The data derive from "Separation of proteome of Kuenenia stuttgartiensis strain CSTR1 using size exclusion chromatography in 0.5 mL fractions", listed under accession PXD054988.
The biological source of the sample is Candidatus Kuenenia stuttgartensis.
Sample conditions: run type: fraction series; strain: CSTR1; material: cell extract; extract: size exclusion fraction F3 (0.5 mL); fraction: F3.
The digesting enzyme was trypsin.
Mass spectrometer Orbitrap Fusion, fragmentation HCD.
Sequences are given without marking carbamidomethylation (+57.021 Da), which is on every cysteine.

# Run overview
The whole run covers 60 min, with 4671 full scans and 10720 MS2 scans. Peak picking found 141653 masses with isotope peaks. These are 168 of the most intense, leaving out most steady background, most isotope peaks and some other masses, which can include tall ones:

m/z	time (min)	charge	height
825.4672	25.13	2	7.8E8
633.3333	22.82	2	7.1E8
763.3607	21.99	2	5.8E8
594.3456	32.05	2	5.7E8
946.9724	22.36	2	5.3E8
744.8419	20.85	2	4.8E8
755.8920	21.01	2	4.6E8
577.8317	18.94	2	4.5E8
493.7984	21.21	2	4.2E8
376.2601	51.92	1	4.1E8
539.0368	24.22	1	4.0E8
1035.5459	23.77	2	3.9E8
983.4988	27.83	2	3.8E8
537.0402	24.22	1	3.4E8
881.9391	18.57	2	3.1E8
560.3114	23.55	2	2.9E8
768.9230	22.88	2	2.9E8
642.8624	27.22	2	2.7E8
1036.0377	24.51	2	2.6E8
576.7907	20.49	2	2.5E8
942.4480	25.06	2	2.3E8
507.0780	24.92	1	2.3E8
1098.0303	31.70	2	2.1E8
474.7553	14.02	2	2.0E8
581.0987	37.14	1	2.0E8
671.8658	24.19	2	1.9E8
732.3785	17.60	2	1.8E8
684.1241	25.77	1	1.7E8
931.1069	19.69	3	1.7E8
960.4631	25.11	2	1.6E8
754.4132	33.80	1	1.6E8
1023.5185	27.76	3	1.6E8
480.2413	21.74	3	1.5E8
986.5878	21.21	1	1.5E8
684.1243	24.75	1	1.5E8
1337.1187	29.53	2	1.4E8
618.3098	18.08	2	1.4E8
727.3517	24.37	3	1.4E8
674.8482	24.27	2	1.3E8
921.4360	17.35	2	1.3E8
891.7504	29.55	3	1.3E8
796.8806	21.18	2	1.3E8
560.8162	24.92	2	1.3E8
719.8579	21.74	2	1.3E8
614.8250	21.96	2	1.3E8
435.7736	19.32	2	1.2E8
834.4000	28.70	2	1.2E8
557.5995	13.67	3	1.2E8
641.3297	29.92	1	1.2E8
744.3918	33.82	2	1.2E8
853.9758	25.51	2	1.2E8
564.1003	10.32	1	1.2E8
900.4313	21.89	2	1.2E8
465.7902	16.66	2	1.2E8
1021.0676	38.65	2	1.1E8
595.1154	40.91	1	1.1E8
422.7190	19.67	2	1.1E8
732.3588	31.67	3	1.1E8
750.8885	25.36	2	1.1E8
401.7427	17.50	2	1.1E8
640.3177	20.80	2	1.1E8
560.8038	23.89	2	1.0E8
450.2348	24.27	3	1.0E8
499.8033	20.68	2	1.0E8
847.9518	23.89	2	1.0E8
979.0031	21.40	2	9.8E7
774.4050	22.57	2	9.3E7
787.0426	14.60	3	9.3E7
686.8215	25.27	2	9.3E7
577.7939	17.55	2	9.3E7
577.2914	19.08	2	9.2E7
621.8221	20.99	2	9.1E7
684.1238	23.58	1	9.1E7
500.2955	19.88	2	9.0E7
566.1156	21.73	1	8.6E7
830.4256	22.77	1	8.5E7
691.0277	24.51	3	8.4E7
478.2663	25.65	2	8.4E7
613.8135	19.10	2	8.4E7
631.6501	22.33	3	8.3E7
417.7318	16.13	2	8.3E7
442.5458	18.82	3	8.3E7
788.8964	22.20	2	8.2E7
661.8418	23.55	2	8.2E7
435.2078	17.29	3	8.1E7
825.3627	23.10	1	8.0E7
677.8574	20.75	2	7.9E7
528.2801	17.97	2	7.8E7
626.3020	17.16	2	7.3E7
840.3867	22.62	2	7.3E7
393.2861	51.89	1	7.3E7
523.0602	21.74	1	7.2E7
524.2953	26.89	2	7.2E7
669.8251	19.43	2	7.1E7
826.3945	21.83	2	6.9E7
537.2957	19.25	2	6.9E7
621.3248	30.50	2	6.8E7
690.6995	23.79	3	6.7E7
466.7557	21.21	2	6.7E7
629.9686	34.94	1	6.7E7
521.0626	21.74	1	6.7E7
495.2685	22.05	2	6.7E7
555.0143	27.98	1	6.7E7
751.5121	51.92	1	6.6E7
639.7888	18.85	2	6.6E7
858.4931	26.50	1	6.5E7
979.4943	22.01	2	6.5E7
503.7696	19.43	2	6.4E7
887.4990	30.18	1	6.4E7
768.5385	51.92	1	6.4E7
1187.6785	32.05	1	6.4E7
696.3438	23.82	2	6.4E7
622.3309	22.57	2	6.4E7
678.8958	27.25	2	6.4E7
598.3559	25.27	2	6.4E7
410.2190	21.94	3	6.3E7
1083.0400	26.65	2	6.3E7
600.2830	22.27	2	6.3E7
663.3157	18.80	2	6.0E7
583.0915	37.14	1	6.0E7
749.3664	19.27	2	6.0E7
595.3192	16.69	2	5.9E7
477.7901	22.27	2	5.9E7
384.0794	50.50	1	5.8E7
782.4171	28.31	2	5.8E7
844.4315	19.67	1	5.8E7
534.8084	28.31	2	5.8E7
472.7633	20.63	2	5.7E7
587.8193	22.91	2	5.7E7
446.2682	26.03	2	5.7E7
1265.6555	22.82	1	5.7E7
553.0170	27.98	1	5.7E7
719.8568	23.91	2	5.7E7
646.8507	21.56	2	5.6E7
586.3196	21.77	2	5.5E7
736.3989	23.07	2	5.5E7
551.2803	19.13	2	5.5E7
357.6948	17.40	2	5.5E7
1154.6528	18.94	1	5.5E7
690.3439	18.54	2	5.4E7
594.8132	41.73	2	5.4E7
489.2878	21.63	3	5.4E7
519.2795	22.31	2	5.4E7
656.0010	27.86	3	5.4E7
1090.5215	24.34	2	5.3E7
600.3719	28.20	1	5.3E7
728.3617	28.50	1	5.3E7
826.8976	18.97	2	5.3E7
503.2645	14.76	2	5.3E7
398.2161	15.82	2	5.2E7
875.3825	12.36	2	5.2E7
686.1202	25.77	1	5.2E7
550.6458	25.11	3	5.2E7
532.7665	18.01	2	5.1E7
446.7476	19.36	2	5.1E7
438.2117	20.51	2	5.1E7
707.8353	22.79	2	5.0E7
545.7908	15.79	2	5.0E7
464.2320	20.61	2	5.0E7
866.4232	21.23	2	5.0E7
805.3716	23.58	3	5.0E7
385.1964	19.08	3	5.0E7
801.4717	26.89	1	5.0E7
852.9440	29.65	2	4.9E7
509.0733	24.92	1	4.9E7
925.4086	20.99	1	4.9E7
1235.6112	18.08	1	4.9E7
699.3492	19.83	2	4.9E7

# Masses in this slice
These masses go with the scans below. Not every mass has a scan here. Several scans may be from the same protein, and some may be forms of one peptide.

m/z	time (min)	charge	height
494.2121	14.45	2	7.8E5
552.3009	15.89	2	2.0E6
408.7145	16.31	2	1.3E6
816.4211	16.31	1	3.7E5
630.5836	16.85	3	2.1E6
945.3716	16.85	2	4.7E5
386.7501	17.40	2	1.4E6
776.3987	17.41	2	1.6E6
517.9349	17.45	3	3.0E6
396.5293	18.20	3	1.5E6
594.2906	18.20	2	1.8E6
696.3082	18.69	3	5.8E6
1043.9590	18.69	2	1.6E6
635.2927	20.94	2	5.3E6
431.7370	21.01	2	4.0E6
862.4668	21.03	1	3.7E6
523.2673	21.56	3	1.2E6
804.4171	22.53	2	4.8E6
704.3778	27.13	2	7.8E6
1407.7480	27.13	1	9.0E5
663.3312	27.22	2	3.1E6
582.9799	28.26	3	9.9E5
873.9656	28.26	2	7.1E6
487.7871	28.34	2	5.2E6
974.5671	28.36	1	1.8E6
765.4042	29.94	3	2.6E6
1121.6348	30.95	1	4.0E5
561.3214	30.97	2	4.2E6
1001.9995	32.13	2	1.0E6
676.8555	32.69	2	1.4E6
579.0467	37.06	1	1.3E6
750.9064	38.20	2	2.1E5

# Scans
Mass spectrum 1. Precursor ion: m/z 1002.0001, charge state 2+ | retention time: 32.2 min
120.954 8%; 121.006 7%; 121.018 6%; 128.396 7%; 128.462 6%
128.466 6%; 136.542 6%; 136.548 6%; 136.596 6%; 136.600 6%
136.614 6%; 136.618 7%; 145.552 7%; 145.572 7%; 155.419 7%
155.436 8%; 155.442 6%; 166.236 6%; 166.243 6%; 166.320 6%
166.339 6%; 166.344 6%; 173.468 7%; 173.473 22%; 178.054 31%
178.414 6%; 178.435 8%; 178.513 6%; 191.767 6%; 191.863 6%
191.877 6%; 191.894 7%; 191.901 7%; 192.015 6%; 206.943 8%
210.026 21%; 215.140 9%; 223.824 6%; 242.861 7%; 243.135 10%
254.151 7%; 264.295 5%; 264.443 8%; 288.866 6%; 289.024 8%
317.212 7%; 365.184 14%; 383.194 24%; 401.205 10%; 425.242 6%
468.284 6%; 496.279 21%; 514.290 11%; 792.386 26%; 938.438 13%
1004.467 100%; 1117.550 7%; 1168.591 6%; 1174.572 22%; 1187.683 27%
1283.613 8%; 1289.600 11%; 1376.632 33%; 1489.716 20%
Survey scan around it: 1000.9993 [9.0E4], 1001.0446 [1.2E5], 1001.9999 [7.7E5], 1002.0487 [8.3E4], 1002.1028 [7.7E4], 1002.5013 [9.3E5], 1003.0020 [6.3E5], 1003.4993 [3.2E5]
Labelled peaks: a2+ (215.14) | b2+ (243.14) | b4-H2O+ (383.19) | b4+ (401.21) | b5-H2O+ (496.28) | b5+ (514.29) | y7+ (792.39) | y9+ (1004.47) | y10+ (1117.55) | y11+ (1174.57) | y12+ (1289.60) | y13+ (1376.63) | y14+ (1489.72)
Likeliest peptide: EIASIISDGIPDTGMAAWR (secure)

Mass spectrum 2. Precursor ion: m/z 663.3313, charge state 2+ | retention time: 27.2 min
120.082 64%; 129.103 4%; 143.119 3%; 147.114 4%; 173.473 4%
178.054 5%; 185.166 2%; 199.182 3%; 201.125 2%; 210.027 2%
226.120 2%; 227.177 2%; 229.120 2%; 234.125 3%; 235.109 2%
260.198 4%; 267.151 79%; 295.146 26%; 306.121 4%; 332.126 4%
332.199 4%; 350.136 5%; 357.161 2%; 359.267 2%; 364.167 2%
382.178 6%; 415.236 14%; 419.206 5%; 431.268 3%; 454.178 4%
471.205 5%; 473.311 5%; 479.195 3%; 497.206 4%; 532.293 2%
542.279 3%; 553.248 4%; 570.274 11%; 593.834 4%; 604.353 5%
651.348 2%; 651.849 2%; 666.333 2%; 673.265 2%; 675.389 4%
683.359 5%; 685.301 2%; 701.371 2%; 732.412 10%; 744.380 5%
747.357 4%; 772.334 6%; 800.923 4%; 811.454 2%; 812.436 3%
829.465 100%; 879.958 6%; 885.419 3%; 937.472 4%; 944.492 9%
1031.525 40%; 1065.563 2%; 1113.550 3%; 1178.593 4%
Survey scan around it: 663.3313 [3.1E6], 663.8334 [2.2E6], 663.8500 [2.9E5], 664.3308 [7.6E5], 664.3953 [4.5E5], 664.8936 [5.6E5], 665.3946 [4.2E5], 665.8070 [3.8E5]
Labelled peaks: immonium F (120.08) | y1-H2O+ (129.10) | y1+ (147.11) | PGA internal (226.12) | FS internal (235.11) | y2+ (260.20) | a2+ (267.15) | b2+ (295.15) | FSD-H2O internal (332.13) | FSD internal (350.14) | PGAM internal (357.16) | y3+ (359.27) | b3-H2O+ (364.17) | b3+ (382.18) | y8++ (415.24) | PGAMN internal (471.21) | y4+ (473.31) | b4-H2O+ (479.20) | b4+ (497.21) | PGAMNV internal (570.27) | y5+ (604.35) | y6+ (675.39) | y7+ (732.41) | y8-NH3+ (812.44) | y8+ (829.47) | y9+ (944.49) | y10+ (1031.53) | y11+ (1178.59)
Likeliest peptide: FFSDPGAMNVLK (secure)

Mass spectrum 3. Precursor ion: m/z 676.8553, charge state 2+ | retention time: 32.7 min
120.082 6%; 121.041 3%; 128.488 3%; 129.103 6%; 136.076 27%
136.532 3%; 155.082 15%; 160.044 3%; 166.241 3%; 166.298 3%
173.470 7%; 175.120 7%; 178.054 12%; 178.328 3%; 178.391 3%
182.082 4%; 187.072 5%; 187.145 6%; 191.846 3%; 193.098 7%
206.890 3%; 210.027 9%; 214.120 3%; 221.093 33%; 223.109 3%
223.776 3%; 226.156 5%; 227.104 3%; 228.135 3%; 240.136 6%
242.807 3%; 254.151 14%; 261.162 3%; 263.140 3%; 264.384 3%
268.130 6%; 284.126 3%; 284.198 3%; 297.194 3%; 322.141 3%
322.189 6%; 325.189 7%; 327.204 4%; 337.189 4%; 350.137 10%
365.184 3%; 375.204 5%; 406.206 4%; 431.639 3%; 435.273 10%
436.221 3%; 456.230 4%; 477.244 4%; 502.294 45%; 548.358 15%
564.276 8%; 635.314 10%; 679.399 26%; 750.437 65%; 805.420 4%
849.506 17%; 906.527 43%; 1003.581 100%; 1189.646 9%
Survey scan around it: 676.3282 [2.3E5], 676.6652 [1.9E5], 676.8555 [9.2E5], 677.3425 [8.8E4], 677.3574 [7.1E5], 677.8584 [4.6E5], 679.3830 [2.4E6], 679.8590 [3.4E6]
Labelled peaks: immonium F (120.08) | immonium Y (136.08) | PG internal (155.08) | y1+ (175.12) | GE internal (187.07) | a2+ (193.10) | b2+ (221.09) | EP internal (227.10) | GVA internal (228.14) | PGV internal (254.15) | LF internal (261.16) | GEP internal (284.13) | a3+ (322.14) | y2+ (322.19) | PGVA internal (325.19) | b3+ (350.14) | y3+ (435.27) | PGVAM internal (456.23) | y9++ (502.29) | y4+ (548.36) | y5+ (679.40) | y6+ (750.44) | y7+ (849.51) | y8+ (906.53) | y9+ (1003.58) | y11+ (1189.65)
Likeliest peptide: YGEPGVAMLLFR (secure)

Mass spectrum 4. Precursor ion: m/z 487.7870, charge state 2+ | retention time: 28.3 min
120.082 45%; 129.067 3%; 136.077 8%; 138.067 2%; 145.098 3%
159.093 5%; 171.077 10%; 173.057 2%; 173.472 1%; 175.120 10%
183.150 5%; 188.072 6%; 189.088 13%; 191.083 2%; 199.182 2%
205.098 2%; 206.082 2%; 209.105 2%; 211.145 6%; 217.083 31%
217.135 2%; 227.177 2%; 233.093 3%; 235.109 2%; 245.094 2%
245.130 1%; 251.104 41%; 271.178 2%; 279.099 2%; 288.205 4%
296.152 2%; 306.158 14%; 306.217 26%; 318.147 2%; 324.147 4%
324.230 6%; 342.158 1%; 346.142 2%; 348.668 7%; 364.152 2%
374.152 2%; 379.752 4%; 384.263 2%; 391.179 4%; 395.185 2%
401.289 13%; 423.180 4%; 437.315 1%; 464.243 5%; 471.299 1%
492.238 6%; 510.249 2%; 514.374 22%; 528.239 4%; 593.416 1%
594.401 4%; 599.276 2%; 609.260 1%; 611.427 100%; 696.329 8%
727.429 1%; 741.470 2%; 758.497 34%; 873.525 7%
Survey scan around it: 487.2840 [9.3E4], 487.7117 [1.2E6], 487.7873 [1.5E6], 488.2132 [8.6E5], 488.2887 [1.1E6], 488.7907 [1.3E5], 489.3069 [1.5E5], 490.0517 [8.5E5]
Labelled peaks: immonium F (120.08) | y1+ (175.12) | PL-CO internal (183.15) | a2+ (189.09) | LL-CO internal (199.18) | PL internal (211.15) | b2+ (217.08) | FP-CO internal (217.14) | LL internal (227.18) | FP internal (245.13) | y2-NH3+ (271.18) | y2+ (288.21) | y5++ (306.22) | PLL internal (324.23) | b3-H2O+ (346.14) | b3+ (364.15) | y6++ (379.75) | y3-NH3+ (384.26) | y3+ (401.29) | PLLI internal (437.32) | FPLL internal (471.30) | y4+ (514.37) | y5-NH3+ (594.40) | y5+ (611.43) | y6-NH3+ (741.47) | y6+ (758.50) | y7+ (873.53)
Likeliest peptide: TDFPLLIR (secure)

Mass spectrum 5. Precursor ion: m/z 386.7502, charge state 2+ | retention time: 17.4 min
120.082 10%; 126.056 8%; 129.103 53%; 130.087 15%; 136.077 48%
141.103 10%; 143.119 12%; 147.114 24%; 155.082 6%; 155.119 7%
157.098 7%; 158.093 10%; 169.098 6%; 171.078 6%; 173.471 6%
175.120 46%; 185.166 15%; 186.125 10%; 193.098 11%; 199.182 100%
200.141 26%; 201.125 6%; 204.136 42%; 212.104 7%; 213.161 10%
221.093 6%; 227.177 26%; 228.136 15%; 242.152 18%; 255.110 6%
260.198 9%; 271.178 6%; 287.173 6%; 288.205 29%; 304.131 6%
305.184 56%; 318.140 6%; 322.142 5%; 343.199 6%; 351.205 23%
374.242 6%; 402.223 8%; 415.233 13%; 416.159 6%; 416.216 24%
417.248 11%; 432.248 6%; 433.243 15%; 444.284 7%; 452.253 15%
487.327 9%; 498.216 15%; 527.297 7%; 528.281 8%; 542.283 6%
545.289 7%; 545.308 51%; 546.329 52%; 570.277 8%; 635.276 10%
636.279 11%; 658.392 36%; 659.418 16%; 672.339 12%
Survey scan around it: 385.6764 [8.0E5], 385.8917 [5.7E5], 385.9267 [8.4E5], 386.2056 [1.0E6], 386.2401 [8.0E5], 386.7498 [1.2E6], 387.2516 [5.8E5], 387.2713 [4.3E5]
Labelled peaks: y1-H2O+ (129.10) | y1-NH3+ (130.09) | y1+ (147.11) | y2-H2O+ (186.13) | a2+ (199.18) | y2+ (204.14) | b2+ (227.18) | y3-H2O+ (287.17) | y3+ (305.18) | IQT internal (343.20) | y4-H2O+ (415.23) | y4-NH3+ (416.22) | y4+ (433.24) | y5+ (546.33) | y6+ (659.42)
Likeliest peptide: LLIQTGK (probable)

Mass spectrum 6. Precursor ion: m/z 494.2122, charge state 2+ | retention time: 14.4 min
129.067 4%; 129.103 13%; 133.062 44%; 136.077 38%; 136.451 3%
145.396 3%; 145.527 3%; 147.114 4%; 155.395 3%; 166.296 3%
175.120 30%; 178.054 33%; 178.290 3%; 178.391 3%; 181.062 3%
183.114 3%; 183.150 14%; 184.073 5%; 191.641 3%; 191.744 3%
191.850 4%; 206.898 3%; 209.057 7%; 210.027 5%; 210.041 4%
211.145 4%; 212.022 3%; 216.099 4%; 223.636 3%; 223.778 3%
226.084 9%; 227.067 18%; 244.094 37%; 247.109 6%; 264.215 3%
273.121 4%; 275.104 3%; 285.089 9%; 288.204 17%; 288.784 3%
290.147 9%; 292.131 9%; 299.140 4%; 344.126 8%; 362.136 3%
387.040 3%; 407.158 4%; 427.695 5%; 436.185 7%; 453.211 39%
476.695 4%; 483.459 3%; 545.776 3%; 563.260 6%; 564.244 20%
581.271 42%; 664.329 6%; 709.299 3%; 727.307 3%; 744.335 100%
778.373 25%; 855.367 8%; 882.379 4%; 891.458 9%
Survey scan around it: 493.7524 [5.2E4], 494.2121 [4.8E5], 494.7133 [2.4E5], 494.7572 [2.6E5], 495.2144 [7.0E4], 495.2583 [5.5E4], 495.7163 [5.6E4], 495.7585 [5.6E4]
Labelled peaks: immonium Y (136.08) | y1+ (175.12) | a2+ (216.10) | b2-H2O+ (226.08) | b2-NH3+ (227.07) | b2+ (244.09) | y2-NH3+ (273.12) | y2+ (290.15) | QY internal (292.13) | b3+ (407.16) | y6-H2O++ (427.70) | y3-NH3+ (436.19) | y3+ (453.21) | y4-H2O+ (563.26) | y4-NH3+ (564.24) | y4+ (581.27) | y5-NH3+ (727.31) | y5+ (744.34) | y6-NH3+ (855.37)
Likeliest peptide: DQYQYDR (secure)

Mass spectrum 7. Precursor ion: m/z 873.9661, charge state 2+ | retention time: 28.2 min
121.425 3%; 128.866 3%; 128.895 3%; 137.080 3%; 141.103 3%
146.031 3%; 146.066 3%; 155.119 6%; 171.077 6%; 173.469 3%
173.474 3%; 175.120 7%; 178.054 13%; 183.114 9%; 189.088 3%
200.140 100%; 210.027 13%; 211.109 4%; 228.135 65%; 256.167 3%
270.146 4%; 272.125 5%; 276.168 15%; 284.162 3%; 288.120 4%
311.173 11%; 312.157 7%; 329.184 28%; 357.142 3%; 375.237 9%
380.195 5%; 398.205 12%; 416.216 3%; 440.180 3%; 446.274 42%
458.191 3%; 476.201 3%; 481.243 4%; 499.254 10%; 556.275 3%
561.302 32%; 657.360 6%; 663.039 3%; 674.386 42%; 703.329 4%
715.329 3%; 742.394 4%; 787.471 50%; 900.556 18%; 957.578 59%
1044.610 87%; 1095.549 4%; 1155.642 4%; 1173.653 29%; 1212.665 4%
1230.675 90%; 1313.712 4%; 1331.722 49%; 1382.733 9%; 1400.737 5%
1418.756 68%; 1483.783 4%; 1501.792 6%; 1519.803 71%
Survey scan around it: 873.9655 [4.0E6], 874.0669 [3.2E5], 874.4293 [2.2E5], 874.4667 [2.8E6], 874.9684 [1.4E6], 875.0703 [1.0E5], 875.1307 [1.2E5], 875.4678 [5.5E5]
Labelled peaks: TS-H2O internal (171.08) | y1+ (175.12) | TS internal (189.09) | a2+ (200.14) | b2-NH3+ (211.11) | b2+ (228.14) | y2+ (276.17) | TGE internal (288.12) | b3-H2O+ (311.17) | b3-NH3+ (312.16) | b3+ (329.18) | y3+ (375.24) | b4-H2O+ (398.21) | b4+ (416.22) | y4+ (446.27) | b5-H2O+ (499.25) | b6-H2O+ (556.28) | y5+ (561.30) | y6-NH3+ (657.36) | y6+ (674.39) | b7+ (703.33) | y7+ (787.47) | y8+ (900.56) | y9+ (957.58) | y10+ (1044.61) | y11-H2O+ (1155.64) | y11+ (1173.65) | y12-H2O+ (1212.67) | y12+ (1230.68) | y13-H2O+ (1313.71) | y13+ (1331.72) | y14-H2O+ (1400.74) | y14+ (1418.76) | y15-H2O+ (1501.79) | y15+ (1519.80)
Likeliest peptide: NITSTGESGLLLDAVTR (secure)

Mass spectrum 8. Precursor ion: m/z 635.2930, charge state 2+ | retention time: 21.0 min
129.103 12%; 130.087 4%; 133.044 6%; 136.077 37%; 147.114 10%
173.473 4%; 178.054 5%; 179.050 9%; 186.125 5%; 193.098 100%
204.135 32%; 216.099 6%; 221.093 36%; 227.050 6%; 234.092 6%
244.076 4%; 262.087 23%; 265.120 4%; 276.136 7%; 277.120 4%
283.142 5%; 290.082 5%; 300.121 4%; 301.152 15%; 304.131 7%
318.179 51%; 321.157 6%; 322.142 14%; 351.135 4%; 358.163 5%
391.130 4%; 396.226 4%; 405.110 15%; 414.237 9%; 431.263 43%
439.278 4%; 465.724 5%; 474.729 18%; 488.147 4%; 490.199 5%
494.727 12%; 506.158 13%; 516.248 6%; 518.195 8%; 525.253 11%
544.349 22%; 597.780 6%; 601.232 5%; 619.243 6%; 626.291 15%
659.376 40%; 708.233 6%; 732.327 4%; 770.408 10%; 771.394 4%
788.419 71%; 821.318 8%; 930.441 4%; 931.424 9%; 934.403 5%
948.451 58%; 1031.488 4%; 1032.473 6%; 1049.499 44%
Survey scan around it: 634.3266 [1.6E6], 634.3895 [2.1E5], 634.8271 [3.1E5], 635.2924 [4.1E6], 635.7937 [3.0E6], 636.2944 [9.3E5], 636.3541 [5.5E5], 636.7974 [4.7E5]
Labelled peaks: y1-H2O+ (129.10) | y1-NH3+ (130.09) | immonium C(cam) (133.04) | immonium Y (136.08) | y1+ (147.11) | y2-H2O+ (186.13) | a2+ (193.10) | y2+ (204.14) | b2+ (221.09) | TC-CO internal (234.09) | TC-H2O internal (244.08) | TC internal (262.09) | YT internal (265.12) | CE internal (290.08) | y3-NH3+ (301.15) | b3-H2O+ (304.13) | y3+ (318.18) | b3+ (322.14) | EDI internal (358.16) | TCE internal (391.13) | CED internal (405.11) | y4-NH3+ (414.24) | y4+ (431.26) | y8-H2O++ (465.72) | y8++ (474.73) | TCED internal (506.16) | y9-H2O++ (516.25) | CEDI internal (518.20) | y9++ (525.25) | y5+ (544.35) | y10-H2O++ (597.78) | precursor-H2O++ (626.29) | y6+ (659.38) | b6-H2O+ (708.23) | y7-H2O+ (770.41) | y7-NH3+ (771.39) | y7+ (788.42) | b7-H2O+ (821.32) | y8-H2O+ (930.44) | y8-NH3+ (931.42) | b8-H2O+ (934.40) | y8+ (948.45) | y9-H2O+ (1031.49) | y9-NH3+ (1032.47) | y9+ (1049.50)
Likeliest peptide: GYTCEDILNGK (secure)

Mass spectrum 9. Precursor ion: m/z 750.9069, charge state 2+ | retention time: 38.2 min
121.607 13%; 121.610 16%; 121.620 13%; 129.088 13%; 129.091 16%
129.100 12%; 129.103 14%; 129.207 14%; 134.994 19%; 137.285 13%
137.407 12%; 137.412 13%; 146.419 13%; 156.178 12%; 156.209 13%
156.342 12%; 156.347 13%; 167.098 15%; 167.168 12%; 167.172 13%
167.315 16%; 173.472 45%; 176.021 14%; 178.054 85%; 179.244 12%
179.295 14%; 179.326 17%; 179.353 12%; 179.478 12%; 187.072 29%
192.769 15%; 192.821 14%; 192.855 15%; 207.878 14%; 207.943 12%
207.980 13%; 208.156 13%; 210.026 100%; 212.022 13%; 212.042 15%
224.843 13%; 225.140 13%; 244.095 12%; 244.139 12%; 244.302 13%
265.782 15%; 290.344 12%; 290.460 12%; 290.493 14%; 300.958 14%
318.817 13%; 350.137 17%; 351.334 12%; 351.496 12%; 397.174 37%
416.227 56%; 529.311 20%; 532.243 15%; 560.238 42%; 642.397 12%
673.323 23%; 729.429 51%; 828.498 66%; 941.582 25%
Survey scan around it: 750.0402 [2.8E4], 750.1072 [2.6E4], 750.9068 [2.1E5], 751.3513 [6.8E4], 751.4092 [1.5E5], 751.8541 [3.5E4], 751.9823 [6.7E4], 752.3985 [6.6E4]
Labelled peaks: y2-H2O+ (244.14) | GEY internal (350.14) | b4+ (397.17) | y4+ (416.23) | y5+ (529.31) | a5+ (532.24) | b5+ (560.24) | y6+ (642.40) | b6+ (673.32) | y7+ (729.43) | y8+ (828.50) | y9+ (941.58)
Likeliest peptide: [Gln->pyro-Glu]-QVGEYIVSLLPGSR (secure)

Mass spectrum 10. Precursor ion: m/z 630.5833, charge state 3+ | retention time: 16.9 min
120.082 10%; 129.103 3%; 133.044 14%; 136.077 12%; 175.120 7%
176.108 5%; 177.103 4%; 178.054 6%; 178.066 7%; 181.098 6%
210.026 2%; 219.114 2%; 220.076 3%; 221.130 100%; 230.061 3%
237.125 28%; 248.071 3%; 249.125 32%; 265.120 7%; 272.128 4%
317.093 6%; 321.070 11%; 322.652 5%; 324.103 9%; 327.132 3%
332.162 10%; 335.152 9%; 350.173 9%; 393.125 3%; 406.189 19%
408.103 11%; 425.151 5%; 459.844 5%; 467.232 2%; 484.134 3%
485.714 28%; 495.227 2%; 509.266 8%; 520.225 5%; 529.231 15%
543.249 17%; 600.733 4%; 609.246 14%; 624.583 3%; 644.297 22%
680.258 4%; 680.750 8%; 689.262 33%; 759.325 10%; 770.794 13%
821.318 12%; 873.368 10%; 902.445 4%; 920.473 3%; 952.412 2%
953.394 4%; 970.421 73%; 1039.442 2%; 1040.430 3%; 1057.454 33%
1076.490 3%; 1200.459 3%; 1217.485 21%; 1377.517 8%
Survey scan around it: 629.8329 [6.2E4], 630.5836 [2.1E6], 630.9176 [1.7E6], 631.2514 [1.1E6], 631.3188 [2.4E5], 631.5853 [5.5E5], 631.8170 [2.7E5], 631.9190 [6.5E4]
Labelled peaks: immonium F (120.08) | immonium C(cam) (133.04) | immonium Y (136.08) | y1+ (175.12) | CS-CO internal (220.08) | a2+ (221.13) | CS-H2O internal (230.06) | TY-CO internal (237.13) | CS internal (248.07) | b2+ (249.13) | TY internal (265.12) | y4++ (272.13) | CC internal (321.07) | y5++ (322.65) | YC internal (324.10) | PND internal (327.13) | b3-H2O+ (332.16) | y2+ (335.15) | b3+ (350.17) | y3+ (406.19) | CCS internal (408.10) | TYC internal (425.15) | YCC internal (484.13) | y8++ (485.71) | b4-H2O+ (495.23) | y9-H2O++ (520.23) | y9++ (529.23) | y4+ (543.25) | y10-NH3++ (600.73) | y10++ (609.25) | precursor-H2O+++ (624.58) | y5+ (644.30) | y11-H2O++ (680.26) | y11-NH3++ (680.75) | y11++ (689.26) | y6+ (759.33) | y12++ (770.79) | y13++ (821.32) | y7+ (873.37) | y8-H2O+ (952.41) | y8-NH3+ (953.39) | y8+ (970.42) | y9-H2O+ (1039.44) | y9-NH3+ (1040.43) | y9+ (1057.45) | y10-NH3+ (1200.46) | y10+ (1217.49) | y11+ (1377.52)
Likeliest peptide: TFTYCCSPNDTHACR (secure)

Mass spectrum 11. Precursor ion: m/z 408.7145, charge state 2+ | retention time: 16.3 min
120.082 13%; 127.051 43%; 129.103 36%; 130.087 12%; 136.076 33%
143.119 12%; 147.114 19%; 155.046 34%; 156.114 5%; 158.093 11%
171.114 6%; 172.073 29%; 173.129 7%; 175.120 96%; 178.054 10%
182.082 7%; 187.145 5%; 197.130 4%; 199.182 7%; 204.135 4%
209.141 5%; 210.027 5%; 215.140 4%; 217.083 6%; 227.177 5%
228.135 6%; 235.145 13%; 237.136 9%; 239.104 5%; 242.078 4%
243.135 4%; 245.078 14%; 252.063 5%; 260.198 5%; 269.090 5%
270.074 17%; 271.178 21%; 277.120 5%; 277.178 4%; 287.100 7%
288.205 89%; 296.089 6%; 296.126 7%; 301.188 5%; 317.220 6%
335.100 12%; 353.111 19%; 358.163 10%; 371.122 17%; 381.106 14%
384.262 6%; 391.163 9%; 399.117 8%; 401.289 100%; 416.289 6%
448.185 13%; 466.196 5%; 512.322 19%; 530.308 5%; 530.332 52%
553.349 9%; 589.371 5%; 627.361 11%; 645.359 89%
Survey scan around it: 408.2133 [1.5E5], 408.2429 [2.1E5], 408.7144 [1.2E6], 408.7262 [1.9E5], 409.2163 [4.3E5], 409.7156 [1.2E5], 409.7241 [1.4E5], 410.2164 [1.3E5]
Labelled peaks: b2-NH3+ (155.05) | y1-NH3+ (158.09) | b2+ (172.07) | y1+ (175.12) | LL-CO internal (199.18) | EL-CO internal (215.14) | DE-CO internal (217.08) | LL internal (227.18) | EL internal (243.14) | DE internal (245.08) | b3-H2O+ (269.09) | b3-NH3+ (270.07) | y2-NH3+ (271.18) | b3+ (287.10) | y2+ (288.21) | DEL internal (358.16) | y3-NH3+ (384.26) | b4-NH3+ (399.12) | y3+ (401.29) | y4-H2O+ (512.32) | y4+ (530.33) | y5+ (645.36)
Likeliest peptide: GNDELLR (secure)

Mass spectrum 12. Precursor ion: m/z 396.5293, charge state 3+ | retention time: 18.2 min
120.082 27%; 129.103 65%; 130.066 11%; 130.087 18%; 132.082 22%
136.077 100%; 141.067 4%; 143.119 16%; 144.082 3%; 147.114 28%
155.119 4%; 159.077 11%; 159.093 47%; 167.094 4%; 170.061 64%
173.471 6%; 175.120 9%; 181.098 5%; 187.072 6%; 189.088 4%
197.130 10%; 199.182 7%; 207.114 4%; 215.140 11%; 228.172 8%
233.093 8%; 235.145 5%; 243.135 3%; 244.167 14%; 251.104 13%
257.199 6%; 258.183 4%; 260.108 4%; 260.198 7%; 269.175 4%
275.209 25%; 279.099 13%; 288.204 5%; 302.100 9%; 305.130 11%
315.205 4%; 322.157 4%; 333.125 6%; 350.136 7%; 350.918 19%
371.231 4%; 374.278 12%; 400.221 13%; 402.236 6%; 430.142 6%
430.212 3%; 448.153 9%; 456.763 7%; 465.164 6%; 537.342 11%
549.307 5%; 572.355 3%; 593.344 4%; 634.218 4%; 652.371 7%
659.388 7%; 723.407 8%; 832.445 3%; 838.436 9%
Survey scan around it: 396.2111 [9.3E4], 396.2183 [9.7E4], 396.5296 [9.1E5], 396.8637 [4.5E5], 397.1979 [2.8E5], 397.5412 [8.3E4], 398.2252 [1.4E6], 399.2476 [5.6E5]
Labelled peaks: y1-H2O+ (129.10) | y1-NH3+ (130.09) | immonium Y (136.08) | y1+ (147.11) | immonium W (159.09) | y2-H2O+ (257.20) | y2-NH3+ (258.18) | y4++ (269.18) | y2+ (275.21) | DAD internal (302.10) | a2+ (322.16) | YDA internal (350.14) | y3+ (374.28) | YDAD internal (465.16) | y4+ (537.34) | y5+ (652.37) | y6+ (723.41) | y7+ (838.44)
Likeliest peptide: WYDADYVKK (secure)

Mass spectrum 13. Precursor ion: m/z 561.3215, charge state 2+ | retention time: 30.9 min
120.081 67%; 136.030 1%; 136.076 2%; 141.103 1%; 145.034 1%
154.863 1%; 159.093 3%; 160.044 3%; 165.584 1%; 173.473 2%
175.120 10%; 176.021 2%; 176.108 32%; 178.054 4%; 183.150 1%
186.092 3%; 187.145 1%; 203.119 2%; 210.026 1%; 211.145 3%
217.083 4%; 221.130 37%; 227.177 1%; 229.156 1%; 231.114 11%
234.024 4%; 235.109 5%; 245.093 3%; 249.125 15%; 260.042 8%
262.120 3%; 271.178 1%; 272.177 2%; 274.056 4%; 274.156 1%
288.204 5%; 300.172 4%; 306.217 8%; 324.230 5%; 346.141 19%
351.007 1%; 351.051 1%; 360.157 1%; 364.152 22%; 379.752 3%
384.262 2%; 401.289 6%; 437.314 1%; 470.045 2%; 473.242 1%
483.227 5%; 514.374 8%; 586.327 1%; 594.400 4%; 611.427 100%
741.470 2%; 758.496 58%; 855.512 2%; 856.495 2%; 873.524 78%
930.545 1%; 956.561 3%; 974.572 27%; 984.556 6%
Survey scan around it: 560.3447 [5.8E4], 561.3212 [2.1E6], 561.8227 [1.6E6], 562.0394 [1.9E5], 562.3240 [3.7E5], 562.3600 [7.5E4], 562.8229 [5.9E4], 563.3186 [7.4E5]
Relative to scan 4, the neutral mass is about 147.07 Da heavier. The peaks in common include that scan's y2+, y3+, y4+, y5+, y5++, y6+, y6++ and y7+. Shifted by that mass: scan 4's b2+ to 364.15 (b3+ here).
Labelled peaks: immonium F (120.08) | y1+ (175.12) | PL-CO internal (183.15) | PL internal (211.15) | TD internal (217.08) | a2+ (221.13) | LL internal (227.18) | b2-H2O+ (231.11) | b2+ (249.13) | y2-NH3+ (271.18) | y2+ (288.20) | y5++ (306.22) | PLL internal (324.23) | b3-H2O+ (346.14) | DFP internal (360.16) | b3+ (364.15) | y6++ (379.75) | y3-NH3+ (384.26) | y3+ (401.29) | PLLI internal (437.31) | DFPL internal (473.24) | y4+ (514.37) | y5-NH3+ (594.40) | y5+ (611.43) | y6-NH3+ (741.47) | y6+ (758.50) | y7-H2O+ (855.51) | y7-NH3+ (856.50) | y7+ (873.52) | y8-H2O+ (956.56) | y8+ (974.57)
Likeliest peptide: FTDFPLLIR (secure)

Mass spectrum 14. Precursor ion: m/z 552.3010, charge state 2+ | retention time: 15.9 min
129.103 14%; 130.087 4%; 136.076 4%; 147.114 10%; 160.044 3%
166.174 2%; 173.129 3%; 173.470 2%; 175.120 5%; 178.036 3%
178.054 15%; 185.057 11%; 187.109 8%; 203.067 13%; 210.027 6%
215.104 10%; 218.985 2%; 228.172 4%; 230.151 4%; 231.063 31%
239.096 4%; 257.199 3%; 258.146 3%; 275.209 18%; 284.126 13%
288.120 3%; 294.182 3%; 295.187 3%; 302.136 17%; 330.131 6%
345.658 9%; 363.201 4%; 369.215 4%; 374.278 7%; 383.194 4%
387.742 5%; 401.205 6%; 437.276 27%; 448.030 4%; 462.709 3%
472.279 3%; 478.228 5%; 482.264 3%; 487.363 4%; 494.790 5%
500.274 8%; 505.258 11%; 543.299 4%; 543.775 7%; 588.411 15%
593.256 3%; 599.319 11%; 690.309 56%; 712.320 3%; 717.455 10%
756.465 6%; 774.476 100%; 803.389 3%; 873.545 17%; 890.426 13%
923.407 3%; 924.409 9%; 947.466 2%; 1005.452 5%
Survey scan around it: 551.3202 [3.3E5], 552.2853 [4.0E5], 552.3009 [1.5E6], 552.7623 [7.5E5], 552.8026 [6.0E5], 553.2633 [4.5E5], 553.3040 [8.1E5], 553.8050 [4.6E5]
Labelled peaks: y1-H2O+ (129.10) | y1-NH3+ (130.09) | y1+ (147.11) | DV-CO internal (187.11) | a2+ (203.07) | DV internal (215.10) | VK internal (228.17) | b2+ (231.06) | y2-H2O+ (257.20) | y2+ (275.21) | GET internal (288.12) | a3+ (302.14) | b3+ (330.13) | y3+ (374.28) | y7++ (387.74) | GETL internal (401.21) | y8++ (437.28) | y4+ (487.36) | y9++ (494.79) | precursor-H2O++ (543.30) | y5+ (588.41) | b7-H2O+ (712.32) | y6+ (717.46) | y7-H2O+ (756.47) | y7+ (774.48) | y8+ (873.55)
Likeliest peptide: DDVGETLVKK (secure)

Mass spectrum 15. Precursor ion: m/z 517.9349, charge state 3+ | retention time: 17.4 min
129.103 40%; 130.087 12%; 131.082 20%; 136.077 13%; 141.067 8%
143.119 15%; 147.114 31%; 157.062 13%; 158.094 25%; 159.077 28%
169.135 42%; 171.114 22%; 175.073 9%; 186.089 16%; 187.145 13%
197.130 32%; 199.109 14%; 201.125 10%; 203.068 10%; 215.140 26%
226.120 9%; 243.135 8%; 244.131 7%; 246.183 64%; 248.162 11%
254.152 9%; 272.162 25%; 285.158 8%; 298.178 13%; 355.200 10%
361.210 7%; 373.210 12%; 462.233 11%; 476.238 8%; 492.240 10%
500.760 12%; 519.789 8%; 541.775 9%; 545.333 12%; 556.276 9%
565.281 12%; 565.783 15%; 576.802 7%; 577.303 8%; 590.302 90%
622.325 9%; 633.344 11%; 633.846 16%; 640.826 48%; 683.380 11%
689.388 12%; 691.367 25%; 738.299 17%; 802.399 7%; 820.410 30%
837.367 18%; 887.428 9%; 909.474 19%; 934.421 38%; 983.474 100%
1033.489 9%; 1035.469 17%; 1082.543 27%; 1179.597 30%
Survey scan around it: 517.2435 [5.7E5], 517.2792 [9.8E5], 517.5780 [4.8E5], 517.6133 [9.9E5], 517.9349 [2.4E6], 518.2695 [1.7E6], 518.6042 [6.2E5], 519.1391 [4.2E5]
Labelled peaks: y1-H2O+ (129.10) | y1-NH3+ (130.09) | a2+ (131.08) | immonium Y (136.08) | b2-H2O+ (141.07) | GI-CO internal (143.12) | y1+ (147.11) | b2+ (159.08) | PV-CO internal (169.14) | GI internal (171.11) | IT-CO internal (187.15) | PV internal (197.13) | TP internal (199.11) | IT internal (215.14) | KD internal (244.13) | y2+ (246.18) | b3-H2O+ (254.15) | b3+ (272.16) | TPV internal (298.18) | b4-H2O+ (355.20) | y3+ (361.21) | b4+ (373.21) | y4+ (476.24) | y8++ (492.24) | y9++ (541.78) | y10++ (590.30) | y11++ (640.83) | y6+ (691.37) | y7-H2O+ (802.40) | y7+ (820.41) | y8+ (983.47) | y9+ (1082.54) | y10+ (1179.60)
Likeliest peptide: TGITPVYESKDDVK (secure)

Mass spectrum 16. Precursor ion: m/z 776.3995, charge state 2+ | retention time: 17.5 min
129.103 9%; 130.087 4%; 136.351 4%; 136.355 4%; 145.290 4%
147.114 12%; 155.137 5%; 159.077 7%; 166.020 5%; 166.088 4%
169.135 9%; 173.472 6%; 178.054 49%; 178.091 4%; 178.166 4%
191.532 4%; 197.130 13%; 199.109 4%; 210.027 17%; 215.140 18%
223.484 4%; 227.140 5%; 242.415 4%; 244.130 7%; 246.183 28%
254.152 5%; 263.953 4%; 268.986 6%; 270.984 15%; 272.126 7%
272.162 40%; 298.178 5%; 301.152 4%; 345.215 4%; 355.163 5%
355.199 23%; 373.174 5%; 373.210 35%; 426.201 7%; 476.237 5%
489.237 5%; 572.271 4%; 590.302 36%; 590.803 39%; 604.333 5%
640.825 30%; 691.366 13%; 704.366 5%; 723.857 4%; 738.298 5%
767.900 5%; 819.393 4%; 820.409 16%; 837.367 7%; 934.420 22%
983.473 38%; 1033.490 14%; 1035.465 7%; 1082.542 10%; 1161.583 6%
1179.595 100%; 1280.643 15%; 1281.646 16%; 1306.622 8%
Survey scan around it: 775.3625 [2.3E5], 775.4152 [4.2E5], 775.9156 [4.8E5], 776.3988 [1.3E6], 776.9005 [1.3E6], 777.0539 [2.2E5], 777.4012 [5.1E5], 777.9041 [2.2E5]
The same neutral mass as scan 15, in a different charge state and at about the same time. Shared peaks include scan 15's y4+, y6+, y7+, y8+, y9+, y10+, y10++ and y11++.
Labelled peaks: y1-H2O+ (129.10) | y1-NH3+ (130.09) | y1+ (147.11) | b2+ (159.08) | PV-CO internal (169.14) | PV internal (197.13) | TP internal (199.11) | IT internal (215.14) | KD internal (244.13) | y2+ (246.18) | b3-H2O+ (254.15) | b3+ (272.16) | TPV internal (298.18) | a4+ (345.22) | b4-H2O+ (355.20) | b4+ (373.21) | y4+ (476.24) | PVYE internal (489.24) | y10++ (590.30) | y10++ isotope (590.80) | y5+ (604.33) | y11++ (640.83) | y6+ (691.37) | PVYESK internal (704.37) | y7+ (820.41) | y8+ (983.47) | y9+ (1082.54) | y10-H2O+ (1161.58) | y10+ (1179.60) | y11+ (1280.64) | y11+ isotope (1281.65) | b12+ (1306.62)
Likeliest peptide: TGITPVYESKDDVK (secure)

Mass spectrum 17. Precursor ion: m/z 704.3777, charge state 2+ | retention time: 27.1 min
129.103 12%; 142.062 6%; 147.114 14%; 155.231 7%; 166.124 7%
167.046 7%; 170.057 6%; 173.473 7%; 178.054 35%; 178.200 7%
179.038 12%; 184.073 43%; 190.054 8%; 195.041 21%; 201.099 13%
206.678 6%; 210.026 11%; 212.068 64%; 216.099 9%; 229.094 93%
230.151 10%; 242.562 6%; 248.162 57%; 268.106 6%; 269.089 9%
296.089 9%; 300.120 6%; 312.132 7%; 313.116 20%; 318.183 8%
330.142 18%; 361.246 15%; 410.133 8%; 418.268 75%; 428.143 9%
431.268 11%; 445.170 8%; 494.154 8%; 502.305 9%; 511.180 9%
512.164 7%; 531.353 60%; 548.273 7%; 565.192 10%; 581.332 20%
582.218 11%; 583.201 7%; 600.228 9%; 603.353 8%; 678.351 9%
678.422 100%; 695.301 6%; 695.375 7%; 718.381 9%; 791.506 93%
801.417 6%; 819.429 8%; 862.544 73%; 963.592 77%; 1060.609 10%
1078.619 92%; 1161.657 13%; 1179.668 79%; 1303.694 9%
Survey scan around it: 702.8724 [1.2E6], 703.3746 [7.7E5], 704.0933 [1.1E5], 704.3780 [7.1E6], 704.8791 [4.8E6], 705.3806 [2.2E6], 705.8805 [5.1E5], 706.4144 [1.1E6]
Labelled peaks: y1-H2O+ (129.10) | y1+ (147.11) | a2+ (201.10) | b2-NH3+ (212.07) | NT internal (216.10) | b2+ (229.09) | y2-H2O+ (230.15) | y2+ (248.16) | b3-H2O+ (312.13) | b3-NH3+ (313.12) | FLG internal (318.18) | b3+ (330.14) | y3+ (361.25) | y4+ (418.27) | b4-NH3+ (428.14) | LFLG internal (431.27) | b4+ (445.17) | y5+ (531.35) | y11-H2O++ (581.33) | b6-NH3+ (600.23) | y6+ (678.42) | precursor-H2O++ (695.38) | y7+ (791.51) | y8+ (862.54) | y9+ (963.59) | y10-H2O+ (1060.61) | y10+ (1078.62) | y11-H2O+ (1161.66) | y11+ (1179.67)
Likeliest peptide: NNTDTALFLGITK (secure)

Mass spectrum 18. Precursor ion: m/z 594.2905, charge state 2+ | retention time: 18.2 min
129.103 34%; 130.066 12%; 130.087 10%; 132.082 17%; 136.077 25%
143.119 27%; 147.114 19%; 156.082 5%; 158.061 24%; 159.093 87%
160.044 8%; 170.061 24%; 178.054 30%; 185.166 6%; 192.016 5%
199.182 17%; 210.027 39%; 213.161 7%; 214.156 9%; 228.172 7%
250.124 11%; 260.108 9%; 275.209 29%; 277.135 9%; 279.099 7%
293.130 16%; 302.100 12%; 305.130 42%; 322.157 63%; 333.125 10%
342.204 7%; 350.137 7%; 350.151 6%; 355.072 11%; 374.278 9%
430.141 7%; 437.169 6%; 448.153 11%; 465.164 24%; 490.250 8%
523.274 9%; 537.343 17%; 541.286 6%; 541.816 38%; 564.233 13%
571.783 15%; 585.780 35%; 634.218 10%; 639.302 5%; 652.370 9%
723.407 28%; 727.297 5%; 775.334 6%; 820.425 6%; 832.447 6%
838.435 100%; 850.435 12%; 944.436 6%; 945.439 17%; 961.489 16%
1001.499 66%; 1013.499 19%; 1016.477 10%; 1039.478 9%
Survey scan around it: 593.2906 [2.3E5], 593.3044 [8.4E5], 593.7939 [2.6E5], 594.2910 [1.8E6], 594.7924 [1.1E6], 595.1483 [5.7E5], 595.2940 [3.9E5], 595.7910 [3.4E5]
The same neutral mass as scan 12, at another charge and at about the same time. The peaks in common include scan 12's y1+, y2+, y3+, y4+, y5+, y6+ and y7+.
Labelled peaks: y1-H2O+ (129.10) | y1-NH3+ (130.09) | immonium Y (136.08) | y1+ (147.11) | immonium W (159.09) | VK internal (228.17) | y2+ (275.21) | YD internal (279.10) | DAD internal (302.10) | a2+ (322.16) | YDA internal (350.14) | b2+ (350.15) | y3+ (374.28) | YDAD internal (465.16) | y4+ (537.34) | precursor-NH3++ (585.78) | y5+ (652.37) | y6+ (723.41) | y7-H2O+ (820.43) | y7+ (838.44) | y8+ (1001.50)
Likeliest peptide: WYDADYVKK (secure)

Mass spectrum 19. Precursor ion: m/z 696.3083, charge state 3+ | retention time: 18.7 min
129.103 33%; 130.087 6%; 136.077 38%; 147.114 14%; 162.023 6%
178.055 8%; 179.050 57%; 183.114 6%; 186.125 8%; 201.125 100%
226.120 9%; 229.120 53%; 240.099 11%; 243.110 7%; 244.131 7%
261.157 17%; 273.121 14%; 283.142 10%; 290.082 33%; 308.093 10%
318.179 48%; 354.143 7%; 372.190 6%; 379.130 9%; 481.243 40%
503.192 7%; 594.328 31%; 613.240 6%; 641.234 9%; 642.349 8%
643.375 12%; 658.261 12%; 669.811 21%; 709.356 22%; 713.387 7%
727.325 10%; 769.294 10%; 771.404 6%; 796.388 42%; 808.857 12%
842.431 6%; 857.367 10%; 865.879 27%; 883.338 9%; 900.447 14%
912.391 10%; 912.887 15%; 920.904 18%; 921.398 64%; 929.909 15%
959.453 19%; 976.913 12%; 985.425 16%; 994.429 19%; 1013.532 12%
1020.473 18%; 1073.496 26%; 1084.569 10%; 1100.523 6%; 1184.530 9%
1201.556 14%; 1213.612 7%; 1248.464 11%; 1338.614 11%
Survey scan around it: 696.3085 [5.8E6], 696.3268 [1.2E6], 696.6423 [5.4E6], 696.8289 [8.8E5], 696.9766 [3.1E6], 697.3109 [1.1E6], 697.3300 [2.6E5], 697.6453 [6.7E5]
Labelled peaks: y1-H2O+ (129.10) | y1-NH3+ (130.09) | immonium Y (136.08) | y1+ (147.11) | a2+ (201.13) | b2+ (229.12) | QN internal (243.11) | y2-NH3+ (244.13) | y2+ (261.16) | y3+ (318.18) | y4+ (481.24) | y5+ (594.33) | y11++ (669.81) | y6+ (709.36) | y12++ (727.33) | y7+ (796.39) | y13++ (808.86) | y14-NH3++ (857.37) | y14++ (865.88) | y15-H2O++ (920.90) | y15-NH3++ (921.40) | y15++ (929.91) | y8+ (959.45) | y16-H2O++ (985.43) | y16++ (994.43) | y9+ (1073.50) | y10-NH3+ (1184.53) | y10+ (1201.56) | y11+ (1338.61)
Likeliest peptide: VEQNYDHQNYSDLYGNK (secure)

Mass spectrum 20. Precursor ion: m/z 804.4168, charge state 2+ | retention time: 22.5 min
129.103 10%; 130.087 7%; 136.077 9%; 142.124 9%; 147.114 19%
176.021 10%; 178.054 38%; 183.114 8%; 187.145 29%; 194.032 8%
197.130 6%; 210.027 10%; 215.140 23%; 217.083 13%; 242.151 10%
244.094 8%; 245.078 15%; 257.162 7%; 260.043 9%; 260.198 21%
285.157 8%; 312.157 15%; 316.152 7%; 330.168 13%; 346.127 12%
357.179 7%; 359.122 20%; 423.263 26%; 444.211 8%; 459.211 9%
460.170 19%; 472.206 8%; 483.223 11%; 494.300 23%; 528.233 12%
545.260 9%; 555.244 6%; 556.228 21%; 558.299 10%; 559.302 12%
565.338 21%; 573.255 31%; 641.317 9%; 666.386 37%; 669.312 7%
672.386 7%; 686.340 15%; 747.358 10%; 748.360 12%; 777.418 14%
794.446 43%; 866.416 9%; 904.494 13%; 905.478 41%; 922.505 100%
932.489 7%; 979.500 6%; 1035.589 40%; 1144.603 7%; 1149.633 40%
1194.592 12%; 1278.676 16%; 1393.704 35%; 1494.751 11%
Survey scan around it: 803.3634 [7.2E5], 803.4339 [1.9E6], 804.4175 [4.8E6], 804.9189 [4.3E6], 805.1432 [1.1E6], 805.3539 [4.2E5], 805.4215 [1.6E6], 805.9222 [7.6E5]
Labelled peaks: y1-H2O+ (129.10) | y1-NH3+ (130.09) | immonium Y (136.08) | y1+ (147.11) | a2+ (187.15) | b2-H2O+ (197.13) | b2+ (215.14) | TD internal (217.08) | IQ internal (242.15) | EN internal (244.09) | DE internal (245.08) | y2+ (260.20) | b3-H2O+ (312.16) | b3+ (330.17) | TDE internal (346.13) | ENI internal (357.18) | DEN internal (359.12) | y3+ (423.26) | b4+ (459.21) | TDEN internal (460.17) | DENI internal (472.21) | y4+ (494.30) | a5+ (545.26) | b5-H2O+ (555.24) | b5-NH3+ (556.23) | y5+ (565.34) | b5+ (573.26) | y6+ (666.39) | b6-NH3+ (669.31) | b6+ (686.34) | y7-NH3+ (777.42) | y7+ (794.45) | y8-H2O+ (904.49) | y8-NH3+ (905.48) | y8+ (922.51) | y9+ (1035.59) | y10+ (1149.63) | y11+ (1278.68) | y12+ (1393.70) | y13+ (1494.75)
Likeliest peptide: ITDENIQQTAAYIK (secure)

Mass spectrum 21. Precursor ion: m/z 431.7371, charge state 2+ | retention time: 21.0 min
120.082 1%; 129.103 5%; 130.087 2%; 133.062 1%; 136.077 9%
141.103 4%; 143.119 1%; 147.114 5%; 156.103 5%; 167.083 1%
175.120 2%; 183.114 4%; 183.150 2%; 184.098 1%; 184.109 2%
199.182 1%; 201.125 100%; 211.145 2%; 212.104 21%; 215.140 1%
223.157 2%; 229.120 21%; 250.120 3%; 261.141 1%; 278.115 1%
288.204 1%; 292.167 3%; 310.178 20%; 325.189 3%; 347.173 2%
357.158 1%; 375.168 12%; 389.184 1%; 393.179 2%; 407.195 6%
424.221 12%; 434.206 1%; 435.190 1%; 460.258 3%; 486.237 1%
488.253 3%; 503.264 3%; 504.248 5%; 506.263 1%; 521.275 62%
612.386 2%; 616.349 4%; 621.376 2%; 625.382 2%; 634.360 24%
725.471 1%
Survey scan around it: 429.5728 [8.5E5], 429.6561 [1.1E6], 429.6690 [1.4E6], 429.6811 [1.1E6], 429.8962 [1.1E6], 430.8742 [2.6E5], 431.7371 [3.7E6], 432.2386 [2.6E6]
Labelled peaks: y1-H2O+ (129.10) | y1-NH3+ (130.09) | immonium Y (136.08) | y1+ (147.11) | IP-CO internal (183.15) | PN-CO internal (184.11) | a2+ (201.13) | IP internal (211.15) | PN internal (212.10) | b2+ (229.12) | NY-CO internal (250.12) | y4++ (261.14) | NY internal (278.12) | y2-H2O+ (292.17) | y2+ (310.18) | IPN internal (325.19) | PNY internal (375.17) | y3-NH3+ (407.20) | y3+ (424.22) | IPNY internal (488.25) | y4-H2O+ (503.26) | y4-NH3+ (504.25) | y4+ (521.28) | y5+ (634.36)
Likeliest peptide: DIIPNYK (probable)

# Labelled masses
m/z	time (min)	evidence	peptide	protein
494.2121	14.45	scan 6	DQYQYDR	narG
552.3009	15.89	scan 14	DDVGETLVKK	narG
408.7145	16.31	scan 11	GNDELLR	narG
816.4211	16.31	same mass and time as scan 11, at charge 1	GNDELLR	narG
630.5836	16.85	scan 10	TFTYCCSPNDTHACR	narG
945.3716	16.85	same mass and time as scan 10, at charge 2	TFTYCCSPNDTHACR	narG
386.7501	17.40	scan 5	LLIQTGK	narG
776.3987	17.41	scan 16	TGITPVYESKDDVK	narG
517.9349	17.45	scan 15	TGITPVYESKDDVK	narG
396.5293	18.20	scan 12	WYDADYVKK	narG
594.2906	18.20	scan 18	WYDADYVKK	narG
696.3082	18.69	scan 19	VEQNYDHQNYSDLYGNK	narG
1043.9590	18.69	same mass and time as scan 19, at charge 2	VEQNYDHQNYSDLYGNK	narG
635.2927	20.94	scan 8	GYTCEDILNGK	narG
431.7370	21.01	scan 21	DIIPNYK	narG
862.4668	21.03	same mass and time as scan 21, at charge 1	DIIPNYK	narG
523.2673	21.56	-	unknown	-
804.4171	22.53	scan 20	ITDENIQQTAAYIK	fixP
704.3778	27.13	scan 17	NNTDTALFLGITK	narG
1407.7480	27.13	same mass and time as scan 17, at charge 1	NNTDTALFLGITK	narG
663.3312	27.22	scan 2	FFSDPGAMNVLK	rfnD
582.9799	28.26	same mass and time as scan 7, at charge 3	NITSTGESGLLLDAVTR	rfnD
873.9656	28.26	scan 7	NITSTGESGLLLDAVTR	rfnD
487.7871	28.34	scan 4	TDFPLLIR	narG
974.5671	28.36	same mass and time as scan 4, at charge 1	TDFPLLIR	narG
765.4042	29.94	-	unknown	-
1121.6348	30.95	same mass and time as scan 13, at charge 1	FTDFPLLIR	narG
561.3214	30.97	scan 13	FTDFPLLIR	narG
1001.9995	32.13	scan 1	EIASIISDGIPDTGMAAWR	fixP
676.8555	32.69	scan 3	YGEPGVAMLLFR	narG
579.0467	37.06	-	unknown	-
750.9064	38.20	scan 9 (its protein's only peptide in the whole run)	[Gln->pyro-Glu]-QVGEYIVSLLPGSR	lpxB (rests on one peptide)

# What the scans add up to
- Scans 1 and 20: 2 peptides of Cbb3-type cytochrome c oxidase subunit CcoP (fixP, Q1PVB6, Kuenenia stuttgartiensis). These scans cover residues 139-157 and 160-173 of its 193 residues.
- Scans 2 and 7: 2 peptides of Ion-translocating oxidoreductase complex subunit D (rfnD, Q1Q5X4, Kuenenia stuttgartiensis). These scans cover residues 153-181 of its 343 residues.
- Scans 3, 4, 5, 6, 8, 10, 11, 12, 13, 14, 15, 16, 17, 18, 19 and 21: 14 peptides of Nitrite:nitrate oxidoreductase subunit alpha (narG, A0A6G7GLI3, Kuenenia stuttgartiensis). These scans cover residues 55-76, 89-105, 165-171, 301-307, 352-364, 371-388, 399-405, 447-456, 723-736 and 782-804 of its 1148 residues.